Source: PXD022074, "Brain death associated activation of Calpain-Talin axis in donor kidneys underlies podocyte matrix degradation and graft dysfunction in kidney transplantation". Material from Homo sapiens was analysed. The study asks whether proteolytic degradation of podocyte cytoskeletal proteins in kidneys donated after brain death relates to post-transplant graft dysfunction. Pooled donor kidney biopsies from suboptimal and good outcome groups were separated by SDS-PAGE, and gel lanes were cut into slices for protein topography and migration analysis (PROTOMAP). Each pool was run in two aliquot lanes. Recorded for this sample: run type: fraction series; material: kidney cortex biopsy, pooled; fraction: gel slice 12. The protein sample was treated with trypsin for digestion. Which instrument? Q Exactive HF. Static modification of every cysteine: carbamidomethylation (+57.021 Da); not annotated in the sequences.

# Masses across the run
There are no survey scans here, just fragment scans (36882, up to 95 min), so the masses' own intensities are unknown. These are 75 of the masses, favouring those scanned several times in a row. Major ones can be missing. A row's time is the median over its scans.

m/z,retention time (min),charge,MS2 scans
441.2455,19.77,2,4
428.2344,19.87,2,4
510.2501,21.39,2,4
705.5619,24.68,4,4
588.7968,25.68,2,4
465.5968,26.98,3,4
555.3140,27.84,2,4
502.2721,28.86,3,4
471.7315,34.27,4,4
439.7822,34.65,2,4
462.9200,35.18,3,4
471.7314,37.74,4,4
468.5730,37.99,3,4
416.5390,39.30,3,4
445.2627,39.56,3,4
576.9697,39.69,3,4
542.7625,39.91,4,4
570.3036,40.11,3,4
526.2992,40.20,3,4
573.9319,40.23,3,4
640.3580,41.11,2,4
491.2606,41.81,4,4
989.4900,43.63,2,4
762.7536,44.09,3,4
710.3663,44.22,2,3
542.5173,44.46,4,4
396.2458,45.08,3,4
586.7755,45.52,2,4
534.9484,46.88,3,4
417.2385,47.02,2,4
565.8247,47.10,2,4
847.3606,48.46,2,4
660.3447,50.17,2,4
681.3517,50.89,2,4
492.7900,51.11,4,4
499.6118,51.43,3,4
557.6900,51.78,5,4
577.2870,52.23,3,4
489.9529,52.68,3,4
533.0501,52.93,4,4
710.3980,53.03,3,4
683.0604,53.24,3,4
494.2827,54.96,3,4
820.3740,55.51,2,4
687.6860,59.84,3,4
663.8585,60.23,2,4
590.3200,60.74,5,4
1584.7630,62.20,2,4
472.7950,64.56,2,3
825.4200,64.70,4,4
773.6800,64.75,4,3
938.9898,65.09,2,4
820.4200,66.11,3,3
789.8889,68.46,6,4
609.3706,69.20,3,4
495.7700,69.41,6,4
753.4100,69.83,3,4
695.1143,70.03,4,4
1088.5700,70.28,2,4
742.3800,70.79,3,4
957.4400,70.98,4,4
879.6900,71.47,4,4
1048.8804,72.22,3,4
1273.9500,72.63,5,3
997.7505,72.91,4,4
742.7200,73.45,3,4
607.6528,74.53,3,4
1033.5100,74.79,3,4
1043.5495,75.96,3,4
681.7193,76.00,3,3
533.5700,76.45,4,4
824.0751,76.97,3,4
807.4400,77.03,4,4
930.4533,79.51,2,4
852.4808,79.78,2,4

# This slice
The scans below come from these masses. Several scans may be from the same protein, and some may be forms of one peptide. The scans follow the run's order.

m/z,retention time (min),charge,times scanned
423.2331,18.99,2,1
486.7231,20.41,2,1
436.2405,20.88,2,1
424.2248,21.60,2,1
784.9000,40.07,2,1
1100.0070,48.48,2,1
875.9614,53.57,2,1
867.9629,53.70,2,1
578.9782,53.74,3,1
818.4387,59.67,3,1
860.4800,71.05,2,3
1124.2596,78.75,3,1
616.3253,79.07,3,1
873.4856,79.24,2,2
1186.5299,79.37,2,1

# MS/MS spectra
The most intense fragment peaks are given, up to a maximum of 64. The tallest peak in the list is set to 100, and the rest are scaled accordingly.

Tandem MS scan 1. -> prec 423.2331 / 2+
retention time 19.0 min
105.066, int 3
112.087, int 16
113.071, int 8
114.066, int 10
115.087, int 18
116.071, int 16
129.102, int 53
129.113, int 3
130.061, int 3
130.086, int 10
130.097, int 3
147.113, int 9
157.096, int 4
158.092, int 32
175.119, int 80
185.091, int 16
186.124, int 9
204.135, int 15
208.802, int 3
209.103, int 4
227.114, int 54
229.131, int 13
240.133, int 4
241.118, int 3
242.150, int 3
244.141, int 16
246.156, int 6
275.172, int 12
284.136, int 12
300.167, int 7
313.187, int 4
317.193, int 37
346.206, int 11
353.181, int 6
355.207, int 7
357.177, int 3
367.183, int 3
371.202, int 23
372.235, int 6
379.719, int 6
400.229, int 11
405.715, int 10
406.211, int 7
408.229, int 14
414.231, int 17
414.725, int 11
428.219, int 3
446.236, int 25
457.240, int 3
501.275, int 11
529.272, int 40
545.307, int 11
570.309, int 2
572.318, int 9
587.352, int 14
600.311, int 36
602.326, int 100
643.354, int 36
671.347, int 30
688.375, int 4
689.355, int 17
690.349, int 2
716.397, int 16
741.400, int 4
Best candidate: SRGVEAAR
Match probability: 0.99
Fragment ions: imm R-17 = 112.087 | int(GV-28) = 129.102 | imm R = 129.113 | int(GV) = 157.096 | y1-17 = 158.092 | y1 = 175.119 | b2-17 = 227.114 | y2-17 = 229.131 | b2 = 244.141 | y2 = 246.156 | b3-17 = 284.136 | y3-17 = 300.167 | y3 = 317.193 | int(GVEA) = 357.177 | y7-17^2 = 371.202 | a4 = 372.235 | y7^2 = 379.719 | b4 = 400.229 | precursor-18^2 = 414.231 | precursor-17^2 = 414.725 | y4 = 446.236 | a5 = 501.275 | b5 = 529.272 | y5 = 545.307 | a6 = 572.318 | b6 = 600.311 | y6 = 602.326 | a7 = 643.354 | b7 = 671.347 | y7-17 = 741.400

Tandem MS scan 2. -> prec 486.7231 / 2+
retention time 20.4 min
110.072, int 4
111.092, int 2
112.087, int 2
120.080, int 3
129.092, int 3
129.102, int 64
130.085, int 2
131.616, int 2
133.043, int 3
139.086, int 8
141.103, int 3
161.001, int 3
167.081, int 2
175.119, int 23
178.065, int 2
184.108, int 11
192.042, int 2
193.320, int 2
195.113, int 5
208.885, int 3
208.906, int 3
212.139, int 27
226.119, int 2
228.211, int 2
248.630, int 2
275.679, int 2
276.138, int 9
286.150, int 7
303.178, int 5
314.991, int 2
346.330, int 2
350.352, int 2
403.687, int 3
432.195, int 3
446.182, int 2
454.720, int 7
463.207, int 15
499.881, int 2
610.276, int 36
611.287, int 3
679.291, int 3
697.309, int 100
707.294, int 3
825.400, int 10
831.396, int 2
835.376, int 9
Best candidate: M[Oxidation]KSFCQR
Match probability: 0.99
Fragment ions: imm R-17 = 112.087 | imm F = 120.080 | imm C(cam) = 133.043 | y1 = 175.119 | b2-64 = 212.139 | b2 = 276.138 | y2-17 = 286.150 | y2 = 303.178 | y3-17 = 446.182 | y3 = 463.207 | y4 = 610.276 | y5 = 697.309 | y6 = 825.400

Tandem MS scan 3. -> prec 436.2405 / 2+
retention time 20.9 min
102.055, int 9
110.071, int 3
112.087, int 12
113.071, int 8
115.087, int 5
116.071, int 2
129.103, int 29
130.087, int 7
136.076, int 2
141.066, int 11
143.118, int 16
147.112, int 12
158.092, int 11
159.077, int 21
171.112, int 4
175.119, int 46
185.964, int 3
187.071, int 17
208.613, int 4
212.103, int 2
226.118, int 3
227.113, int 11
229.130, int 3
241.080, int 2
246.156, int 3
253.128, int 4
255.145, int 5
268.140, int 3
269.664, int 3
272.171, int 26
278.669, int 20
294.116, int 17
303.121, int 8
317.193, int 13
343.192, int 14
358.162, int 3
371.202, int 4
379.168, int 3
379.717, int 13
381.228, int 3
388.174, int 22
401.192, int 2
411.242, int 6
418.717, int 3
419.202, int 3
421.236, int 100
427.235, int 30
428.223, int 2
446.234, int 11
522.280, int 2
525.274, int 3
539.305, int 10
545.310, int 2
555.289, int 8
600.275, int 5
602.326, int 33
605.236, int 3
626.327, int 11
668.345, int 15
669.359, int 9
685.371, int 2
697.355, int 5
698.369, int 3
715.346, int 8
Relative to scan 1, this peptide measures about 26.01 Da heavier. The peaks in common include that scan's y1, y2, y3, y4, y6 and y7^2. Shifted by that mass: that scan's b5 to 555.289, b6 to 626.327.
Best candidate: [Delta:H(2)C(2)]-SRGVEAAR
Match probability: 0.85
Fragment ions: imm E = 102.055 | imm R-17 = 112.087 | y1-17 = 158.092 | y1 = 175.119 | y2-17 = 229.130 | y2 = 246.156 | b2-17 = 253.128 | y3 = 317.193 | y7-17^2 = 371.202 | y7^2 = 379.717 | precursor-18^2 = 427.235 | y4-18 = 428.223 | y4 = 446.234 | b5 = 555.289 | y6 = 602.326 | b6 = 626.327

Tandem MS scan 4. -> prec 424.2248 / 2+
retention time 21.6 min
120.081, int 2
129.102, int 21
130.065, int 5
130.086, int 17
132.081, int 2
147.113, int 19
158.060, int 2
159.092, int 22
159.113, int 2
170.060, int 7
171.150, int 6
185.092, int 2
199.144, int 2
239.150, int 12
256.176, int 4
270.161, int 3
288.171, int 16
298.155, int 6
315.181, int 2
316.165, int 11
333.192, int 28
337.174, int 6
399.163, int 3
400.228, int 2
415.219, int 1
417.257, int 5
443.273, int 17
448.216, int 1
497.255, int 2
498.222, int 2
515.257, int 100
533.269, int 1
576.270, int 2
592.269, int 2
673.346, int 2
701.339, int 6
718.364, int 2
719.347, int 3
Best candidate: VRSGDWK
Match probability: 0.98
Fragment ions: y1-18 = 129.102 | y1-17 = 130.086 | y1 = 147.113 | imm W = 159.092 | b2-17 = 239.150 | b2 = 256.176 | y2-18 = 315.181 | y2-17 = 316.165 | y2 = 333.192 | b4 = 400.228 | precursor-18^2 = 415.219 | y3 = 448.216 | b5-18 = 497.255 | b5-17 = 498.222 | b5 = 515.257 | y5 = 592.269 | b6 = 701.339

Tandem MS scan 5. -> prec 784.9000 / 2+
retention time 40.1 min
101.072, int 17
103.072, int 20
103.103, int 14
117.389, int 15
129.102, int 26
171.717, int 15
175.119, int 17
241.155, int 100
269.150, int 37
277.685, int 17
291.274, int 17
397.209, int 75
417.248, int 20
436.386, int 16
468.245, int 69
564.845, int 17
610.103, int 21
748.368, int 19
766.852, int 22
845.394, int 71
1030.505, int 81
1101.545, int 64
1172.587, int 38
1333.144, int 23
Best candidate: [Delta:H(2)C(2)]-ELQAAGKSPEDLER
Match probability: 0.90
Fragment ions: imm Q = 101.072 | y1 = 175.119 | a2 = 241.155 | b2 = 269.150 | b3 = 397.209 | y3 = 417.248 | b4 = 468.245 | y7 = 845.394 | y9 = 1030.505 | y10 = 1101.545 | y11 = 1172.587

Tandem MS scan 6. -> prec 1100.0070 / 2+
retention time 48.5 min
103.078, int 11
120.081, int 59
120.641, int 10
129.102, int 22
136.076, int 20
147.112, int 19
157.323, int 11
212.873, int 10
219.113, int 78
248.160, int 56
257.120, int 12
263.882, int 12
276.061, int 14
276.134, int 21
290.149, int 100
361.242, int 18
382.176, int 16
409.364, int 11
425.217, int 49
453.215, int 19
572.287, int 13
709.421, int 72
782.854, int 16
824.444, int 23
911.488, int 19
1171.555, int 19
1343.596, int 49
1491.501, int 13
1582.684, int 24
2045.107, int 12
Best candidate: FAAYFQQGDMESN[Deamidated]GKYITK
Match probability: 0.99
Fragment ions: imm F = 120.081 | y1-18 = 129.102 | imm Y = 136.076 | y1 = 147.112 | b2 = 219.113 | y2 = 248.160 | int(FQ) = 276.134 | b3 = 290.149 | y3 = 361.242 | int(AYF) = 382.176 | a4 = 425.217 | b4 = 453.215 | y6 = 709.421 | y7 = 824.444 | y8 = 911.488 | y10 = 1171.555 | y12 = 1343.596 | y14-17 = 1582.684

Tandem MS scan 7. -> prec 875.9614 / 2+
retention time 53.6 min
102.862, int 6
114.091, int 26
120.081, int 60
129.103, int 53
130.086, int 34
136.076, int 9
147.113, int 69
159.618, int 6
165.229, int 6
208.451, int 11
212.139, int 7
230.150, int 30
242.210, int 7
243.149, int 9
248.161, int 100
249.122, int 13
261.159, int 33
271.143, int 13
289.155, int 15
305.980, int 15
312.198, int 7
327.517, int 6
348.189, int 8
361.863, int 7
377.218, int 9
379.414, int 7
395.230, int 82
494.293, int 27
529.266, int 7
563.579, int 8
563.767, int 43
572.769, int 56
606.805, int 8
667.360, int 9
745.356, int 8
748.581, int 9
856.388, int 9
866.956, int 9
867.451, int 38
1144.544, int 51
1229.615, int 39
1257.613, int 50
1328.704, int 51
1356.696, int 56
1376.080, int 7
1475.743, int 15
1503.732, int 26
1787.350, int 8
Best candidate: [Acetyl]-VFEGNRPTNSIVFTK
Match probability: 0.85
Fragment ions: a1 = 114.091 | imm F = 120.081 | y1-18 = 129.103 | y1-17 = 130.086 | y1 = 147.113 | y2-18 = 230.150 | y2 = 248.161 | int(FT) = 249.122 | a2 = 261.159 | b2-18 = 271.143 | b2 = 289.155 | int(VFT) = 348.189 | y3-18 = 377.218 | y3 = 395.230 | y4 = 494.293 | b9^2 = 529.266 | b10-18^2 = 563.767 | b10^2 = 572.769 | y12^2 = 667.360 | b6 = 745.356 | precursor-18^2 = 866.956 | precursor-17^2 = 867.451 | b10 = 1144.544 | b11 = 1257.613 | a12 = 1328.704 | b12 = 1356.696 | b13 = 1503.732

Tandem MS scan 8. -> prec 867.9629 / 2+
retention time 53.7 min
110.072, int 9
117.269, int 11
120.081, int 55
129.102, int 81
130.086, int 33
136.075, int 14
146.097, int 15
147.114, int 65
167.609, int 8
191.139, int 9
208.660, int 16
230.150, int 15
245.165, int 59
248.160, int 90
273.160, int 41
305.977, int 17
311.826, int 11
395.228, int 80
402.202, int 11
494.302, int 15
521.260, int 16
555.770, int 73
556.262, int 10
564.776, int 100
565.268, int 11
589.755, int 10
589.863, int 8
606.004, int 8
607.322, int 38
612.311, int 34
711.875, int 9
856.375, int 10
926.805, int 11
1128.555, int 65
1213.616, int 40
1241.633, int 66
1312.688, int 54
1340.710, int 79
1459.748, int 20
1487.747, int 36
Compared with scan 7, the neutral mass is about 16.00 Da lighter. Recurring here: that scan's y1, y2, y3 and y4. Moved by the same mass, divided by the ion's charge: that scan's b2 to 273.160, b9^2 to 521.260, b10 to 1128.555, b10^2 to 564.776, b11 to 1241.633.
Best candidate: [Delta:H(2)C(2)]-VFEGNRPTNSIVFTK
Match probability: 0.75
Fragment ions: imm F = 120.081 | y1-18 = 129.102 | y1-17 = 130.086 | y1 = 147.114 | y2-18 = 230.150 | a2 = 245.165 | y2 = 248.160 | b2 = 273.160 | y3 = 395.228 | b3 = 402.202 | y4 = 494.302 | b9^2 = 521.260 | b10-18^2 = 555.770 | b10-17^2 = 556.262 | b10^2 = 564.776 | b11-18^2 = 612.311 | b10 = 1128.555 | b11 = 1241.633 | b12 = 1340.710 | b13 = 1487.747

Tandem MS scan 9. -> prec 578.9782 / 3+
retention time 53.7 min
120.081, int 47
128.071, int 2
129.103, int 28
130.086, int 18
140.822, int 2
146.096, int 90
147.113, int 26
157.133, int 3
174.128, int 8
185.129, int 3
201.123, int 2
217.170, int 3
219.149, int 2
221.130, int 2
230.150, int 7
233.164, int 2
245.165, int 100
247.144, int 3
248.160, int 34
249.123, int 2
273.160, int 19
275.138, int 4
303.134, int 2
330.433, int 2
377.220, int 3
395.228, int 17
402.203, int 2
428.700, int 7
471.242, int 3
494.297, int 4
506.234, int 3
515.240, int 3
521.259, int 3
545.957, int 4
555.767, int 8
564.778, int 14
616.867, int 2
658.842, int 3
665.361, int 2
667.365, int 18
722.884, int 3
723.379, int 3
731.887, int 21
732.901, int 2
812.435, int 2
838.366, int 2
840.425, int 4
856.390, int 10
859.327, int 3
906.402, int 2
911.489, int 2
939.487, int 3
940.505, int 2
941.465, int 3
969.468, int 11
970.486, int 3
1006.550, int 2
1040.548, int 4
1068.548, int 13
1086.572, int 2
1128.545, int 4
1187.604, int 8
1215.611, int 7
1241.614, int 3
Compared with scan 7, this peptide measures about 16.00 Da lighter. The peaks in common include that scan's y1, y2, y3, y4 and y12^2. Moved by the same mass, divided by the ion's charge: scan 7's b2 to 273.160, b9^2 to 521.259, b10 to 1128.545, b10^2 to 564.778, b11 to 1241.614.
Best candidate: [Delta:H(2)C(2)]-VFEGNRPTNSIVFTK
Match probability: 0.80
Fragment ions: imm F = 120.081 | y1-18 = 129.103 | y1-17 = 130.086 | y1 = 147.113 | int(SI) = 201.123 | int(VF-28) = 219.149 | int(FT-28) = 221.130 | y2-18 = 230.150 | a2 = 245.165 | int(VF) = 247.144 | y2 = 248.160 | int(FT) = 249.123 | b2 = 273.160 | y3-18 = 377.220 | y3 = 395.228 | b3 = 402.203 | y4 = 494.297 | b9^2 = 521.259 | b10-18^2 = 555.767 | b10^2 = 564.778 | y12-17^2 = 658.842 | y12^2 = 667.365 | y13-18^2 = 722.884 | y13-17^2 = 723.379 | y13^2 = 731.887 | y9 = 1006.550 | b10 = 1128.545 | b11 = 1241.614

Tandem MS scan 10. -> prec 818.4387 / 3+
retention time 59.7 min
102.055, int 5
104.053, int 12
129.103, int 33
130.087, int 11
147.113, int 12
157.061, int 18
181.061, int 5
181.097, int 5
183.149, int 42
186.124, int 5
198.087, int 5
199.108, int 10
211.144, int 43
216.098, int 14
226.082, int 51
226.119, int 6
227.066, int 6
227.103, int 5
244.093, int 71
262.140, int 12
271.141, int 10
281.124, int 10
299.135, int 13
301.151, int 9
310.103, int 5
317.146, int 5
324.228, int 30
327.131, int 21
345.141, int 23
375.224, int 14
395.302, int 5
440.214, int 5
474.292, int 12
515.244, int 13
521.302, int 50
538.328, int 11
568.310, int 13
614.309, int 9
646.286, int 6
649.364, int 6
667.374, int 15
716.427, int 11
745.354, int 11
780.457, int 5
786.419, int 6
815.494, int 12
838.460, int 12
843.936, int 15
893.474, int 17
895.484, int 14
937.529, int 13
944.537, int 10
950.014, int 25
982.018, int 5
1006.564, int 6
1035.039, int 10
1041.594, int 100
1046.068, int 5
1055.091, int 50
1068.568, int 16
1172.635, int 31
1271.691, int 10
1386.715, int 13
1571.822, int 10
Best candidate: [Acetyl]-SNTPILVDGKDVMPEVNKVLDK
Match probability: 0.90
Fragment ions: a1 = 102.055 | imm M = 104.053 | y1-18 = 129.103 | y1-17 = 130.087 | y1 = 147.113 | int(TP-18) = 181.097 | int(PI-28) = 183.149 | int(GK) = 186.124 | int(TP) = 199.108 | int(PI) = 211.144 | a2 = 216.098 | b2-18 = 226.082 | b2-17 = 227.066 | int(PE) = 227.103 | b2 = 244.093 | y2 = 262.140 | int(DGK) = 301.151 | a3 = 317.146 | int(PIL) = 324.228 | b3-18 = 327.131 | b3 = 345.141 | y3 = 375.224 | int(PEVN) = 440.214 | y4 = 474.292 | y9^2 = 521.302 | int(PEVNK) = 568.310 | int(PEVNKV) = 667.374 | y6 = 716.427 | y14^2 = 786.419 | y7 = 815.494 | y15^2 = 843.936 | y16^2 = 893.474 | y8 = 944.537 | y17^2 = 950.014 | y18^2 = 1006.564 | y9 = 1041.594 | y19-18^2 = 1046.068 | y19^2 = 1055.091 | y10 = 1172.635 | y11 = 1271.691 | y12 = 1386.715 | y14 = 1571.822

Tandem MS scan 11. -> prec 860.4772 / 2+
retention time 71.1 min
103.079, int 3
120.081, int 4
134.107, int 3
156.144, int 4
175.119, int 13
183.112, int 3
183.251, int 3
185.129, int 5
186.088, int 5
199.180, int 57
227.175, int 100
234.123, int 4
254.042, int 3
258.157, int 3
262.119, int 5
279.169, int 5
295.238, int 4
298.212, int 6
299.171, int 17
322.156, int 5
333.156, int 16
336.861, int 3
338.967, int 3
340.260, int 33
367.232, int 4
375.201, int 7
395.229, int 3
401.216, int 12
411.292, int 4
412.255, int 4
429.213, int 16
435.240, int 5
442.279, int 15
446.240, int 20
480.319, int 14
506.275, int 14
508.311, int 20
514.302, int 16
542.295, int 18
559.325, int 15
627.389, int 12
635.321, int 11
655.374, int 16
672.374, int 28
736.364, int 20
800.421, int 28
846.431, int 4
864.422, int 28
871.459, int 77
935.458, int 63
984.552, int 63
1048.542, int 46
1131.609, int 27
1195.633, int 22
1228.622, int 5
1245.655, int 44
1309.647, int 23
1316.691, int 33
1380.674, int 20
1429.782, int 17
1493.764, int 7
Best candidate: ILLANFLAQTEALM[Oxidation]R
Match probability: 0.99
Fragment ions: imm F = 120.081 | y1 = 175.119 | int(LA) = 185.129 | int(AN) = 186.088 | a2 = 199.180 | b2 = 227.175 | int(NF-28) = 234.123 | y2-64 = 258.157 | int(NF) = 262.119 | int(LLA) = 298.212 | int(LAN) = 299.171 | y2 = 322.156 | int(ANF) = 333.156 | b3 = 340.260 | int(NFL) = 375.201 | b4 = 411.292 | int(LLAN) = 412.255 | y3 = 435.240 | y4-64 = 442.279 | int(LANF) = 446.240 | y4 = 506.275 | b5-17 = 508.311 | y5 = 635.321 | b6-17 = 655.374 | y6 = 736.364 | y7-64 = 800.421 | y7 = 864.422 | y8-64 = 871.459 | y8 = 935.458 | y9 = 1048.542 | y10-64 = 1131.609 | y10 = 1195.633 | y11-64 = 1245.655 | y11 = 1309.647 | y12-64 = 1316.691 | y12 = 1380.674 | y13-64 = 1429.782 | y13 = 1493.764

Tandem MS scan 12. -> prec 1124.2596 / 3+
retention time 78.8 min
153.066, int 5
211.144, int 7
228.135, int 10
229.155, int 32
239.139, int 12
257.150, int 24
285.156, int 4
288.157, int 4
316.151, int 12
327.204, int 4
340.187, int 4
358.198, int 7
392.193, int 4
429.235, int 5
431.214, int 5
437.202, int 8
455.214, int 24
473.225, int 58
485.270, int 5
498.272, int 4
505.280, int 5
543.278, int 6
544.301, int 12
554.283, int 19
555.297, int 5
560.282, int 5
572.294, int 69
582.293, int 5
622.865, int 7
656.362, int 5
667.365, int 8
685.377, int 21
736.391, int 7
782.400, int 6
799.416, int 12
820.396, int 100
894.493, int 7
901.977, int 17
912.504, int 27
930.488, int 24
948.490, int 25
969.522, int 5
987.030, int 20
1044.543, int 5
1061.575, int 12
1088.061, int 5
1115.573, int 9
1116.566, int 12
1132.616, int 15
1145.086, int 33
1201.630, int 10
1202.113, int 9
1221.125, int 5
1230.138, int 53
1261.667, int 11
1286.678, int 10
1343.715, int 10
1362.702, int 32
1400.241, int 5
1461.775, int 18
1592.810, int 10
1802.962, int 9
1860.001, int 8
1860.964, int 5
Best candidate: [Acetyl]-TITDVINIGIGGSDLGPLMVTEALKPYSSGGPR
Match probability: 0.90
Fragment ions: int(PL) = 211.144 | int(IN) = 228.135 | a2 = 229.155 | b2-18 = 239.139 | b2 = 257.150 | int(NIG) = 285.156 | int(TDV) = 316.151 | int(VIN) = 327.204 | b3-18 = 340.187 | b3 = 358.198 | int(ITDV) = 429.235 | b4-18 = 455.214 | b4 = 473.225 | a5 = 544.301 | b5-18 = 554.283 | y6 = 560.282 | b5 = 572.294 | b6-18 = 667.365 | b6 = 685.377 | b7-17 = 782.400 | b7 = 799.416 | y8 = 820.396 | b8-18 = 894.493 | y17^2 = 901.977 | b8 = 912.504 | y18^2 = 930.488 | y9 = 948.490 | b9 = 969.522 | y19^2 = 987.030 | y20^2 = 1044.543 | y10 = 1061.575 | y21^2 = 1088.061 | y22^2 = 1116.566 | y11 = 1132.616 | y23^2 = 1145.086 | y24^2 = 1201.630 | y25-18^2 = 1221.125 | y25^2 = 1230.138 | y26^2 = 1286.678 | y13 = 1362.702 | y28^2 = 1400.241 | y14 = 1461.775 | y15 = 1592.810 | y17 = 1802.962

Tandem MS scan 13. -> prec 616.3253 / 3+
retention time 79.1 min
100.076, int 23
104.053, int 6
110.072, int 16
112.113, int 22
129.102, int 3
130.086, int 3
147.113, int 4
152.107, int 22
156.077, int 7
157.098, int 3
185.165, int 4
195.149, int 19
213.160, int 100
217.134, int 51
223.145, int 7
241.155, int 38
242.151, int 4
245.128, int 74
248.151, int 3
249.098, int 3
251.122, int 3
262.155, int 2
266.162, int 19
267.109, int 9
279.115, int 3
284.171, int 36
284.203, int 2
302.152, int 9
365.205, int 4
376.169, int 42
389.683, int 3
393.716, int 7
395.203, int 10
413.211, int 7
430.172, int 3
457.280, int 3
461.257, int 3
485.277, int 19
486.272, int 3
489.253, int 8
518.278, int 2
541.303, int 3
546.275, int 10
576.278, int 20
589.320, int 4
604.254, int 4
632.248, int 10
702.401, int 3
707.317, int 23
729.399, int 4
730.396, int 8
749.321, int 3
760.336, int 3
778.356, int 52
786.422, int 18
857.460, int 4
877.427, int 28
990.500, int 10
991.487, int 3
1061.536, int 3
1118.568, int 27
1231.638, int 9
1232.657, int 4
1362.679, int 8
Best candidate: [Delta:H(2)C(2)]-LTPFMLGALVAMYEHK
Match probability: 0.90
Fragment ions: imm M = 104.053 | imm H = 110.072 | a1 = 112.113 | y1-18 = 129.102 | y1-17 = 130.086 | y1 = 147.113 | a2 = 213.160 | int(PF-28) = 217.134 | b2-18 = 223.145 | b2 = 241.155 | int(LGA) = 242.151 | int(PF) = 245.128 | int(EH-18) = 249.098 | int(FM-28) = 251.122 | y2-18 = 266.162 | int(EH) = 267.109 | int(FM) = 279.115 | y2 = 284.171 | int(MLG) = 302.152 | int(PFM) = 376.169 | y6^2 = 389.683 | y3-18 = 395.203 | y3 = 413.211 | int(YEH) = 430.172 | a4 = 457.280 | b4 = 485.277 | int(PFML) = 489.253 | int(PFMLG) = 546.275 | y4 = 576.278 | y5 = 707.317 | b6 = 729.399 | y6-18 = 760.336 | y6 = 778.356 | b7 = 786.422 | b8 = 857.460 | y7 = 877.427 | y8 = 990.500 | y9 = 1061.536 | y10 = 1118.568 | y11 = 1231.638 | y12 = 1362.679

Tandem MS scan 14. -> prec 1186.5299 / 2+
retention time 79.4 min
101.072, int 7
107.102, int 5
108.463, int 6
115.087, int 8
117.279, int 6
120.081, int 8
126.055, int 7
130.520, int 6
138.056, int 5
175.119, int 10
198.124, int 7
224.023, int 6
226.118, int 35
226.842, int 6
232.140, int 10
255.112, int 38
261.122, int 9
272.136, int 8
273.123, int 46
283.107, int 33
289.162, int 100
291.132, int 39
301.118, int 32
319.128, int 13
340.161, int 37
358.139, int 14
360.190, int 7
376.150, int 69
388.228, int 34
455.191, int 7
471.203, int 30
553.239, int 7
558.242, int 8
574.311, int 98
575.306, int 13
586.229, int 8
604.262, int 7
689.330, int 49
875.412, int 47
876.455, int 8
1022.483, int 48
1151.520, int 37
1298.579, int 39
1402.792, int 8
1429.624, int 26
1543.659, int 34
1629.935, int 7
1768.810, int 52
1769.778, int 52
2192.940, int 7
Best candidate: [Acetyl]-EFGIDPQNMFEFWDWVGGR
Match probability: 0.75
Fragment ions: imm Q = 101.072 | imm F = 120.081 | y1 = 175.119 | int(PQ-28) = 198.124 | int(PQ) = 226.118 | y2 = 232.140 | y3-17 = 272.136 | y3 = 289.162 | a2 = 291.132 | b2-18 = 301.118 | b2 = 319.128 | int(PQN) = 340.161 | b3-18 = 358.139 | b3 = 376.150 | y4 = 388.228 | int(PQNM) = 471.203 | y5 = 574.311 | b5 = 604.262 | y6 = 689.330 | y7 = 875.412 | y8 = 1022.483 | y9 = 1151.520 | y10 = 1298.579 | y11 = 1429.624 | y12 = 1543.659 | y14 = 1768.810

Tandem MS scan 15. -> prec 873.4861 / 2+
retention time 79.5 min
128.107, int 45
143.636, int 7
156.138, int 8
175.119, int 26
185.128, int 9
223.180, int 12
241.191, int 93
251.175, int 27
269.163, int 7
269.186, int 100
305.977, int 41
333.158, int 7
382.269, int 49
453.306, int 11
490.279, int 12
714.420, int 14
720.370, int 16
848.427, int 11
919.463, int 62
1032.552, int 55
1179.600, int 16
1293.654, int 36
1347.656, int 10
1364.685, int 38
Best candidate: [Acetyl]-ILLANFLAQTEALMR
Match probability: 0.85
Fragment ions: a1 = 128.107 | y1 = 175.119 | int(LA) = 185.128 | a2 = 241.191 | b2-18 = 251.175 | b2 = 269.186 | b3 = 382.269 | b4 = 453.306 | y4 = 490.279 | b6 = 714.420 | y6 = 720.370 | y7 = 848.427 | y8 = 919.463 | y9 = 1032.552 | y10 = 1179.600 | y11 = 1293.654 | y12-17 = 1347.656 | y12 = 1364.685

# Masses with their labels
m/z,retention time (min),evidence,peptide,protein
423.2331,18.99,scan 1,SRGVEAAR,GPI
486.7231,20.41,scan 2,M[Oxidation]KSFCQR,GPI
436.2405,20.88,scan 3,[Delta:H(2)C(2)]-SRGVEAAR,GPI
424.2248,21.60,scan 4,VRSGDWK,GPI
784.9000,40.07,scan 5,[Delta:H(2)C(2)]-ELQAAGKSPEDLER,GPI
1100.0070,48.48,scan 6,FAAYFQQGDMESN[Deamidated]GKYITK,GPI
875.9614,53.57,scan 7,[Acetyl]-VFEGNRPTNSIVFTK,GPI
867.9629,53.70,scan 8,[Delta:H(2)C(2)]-VFEGNRPTNSIVFTK (uncertain),"GPI, if the peptide is right"
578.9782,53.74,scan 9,[Delta:H(2)C(2)]-VFEGNRPTNSIVFTK (uncertain),"GPI, if the peptide is right"
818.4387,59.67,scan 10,[Acetyl]-SNTPILVDGKDVMPEVNKVLDK,GPI
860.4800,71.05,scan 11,ILLANFLAQTEALM[Oxidation]R,GPI
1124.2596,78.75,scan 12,[Acetyl]-TITDVINIGIGGSDLGPLMVTEALKPYSSGGPR,GPI
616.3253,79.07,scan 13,[Delta:H(2)C(2)]-LTPFMLGALVAMYEHK,GPI
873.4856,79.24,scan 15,[Acetyl]-ILLANFLAQTEALMR,GPI
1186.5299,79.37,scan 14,[Acetyl]-EFGIDPQNMFEFWDWVGGR (uncertain),"GPI, if the peptide is right"

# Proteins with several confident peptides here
- Scans 1, 2, 3, 4, 5, 6, 7, 10, 11, 12, 13 and 15: 10 peptides of Glucose-6-phosphate isomerase (GPI, P06744). These scans cover residues 74-81, 107-142, 148-180, 348-366, 424-438, 448-461 and 467-497 of its 558 residues. Scans 8, 9 and 14 may belong here too.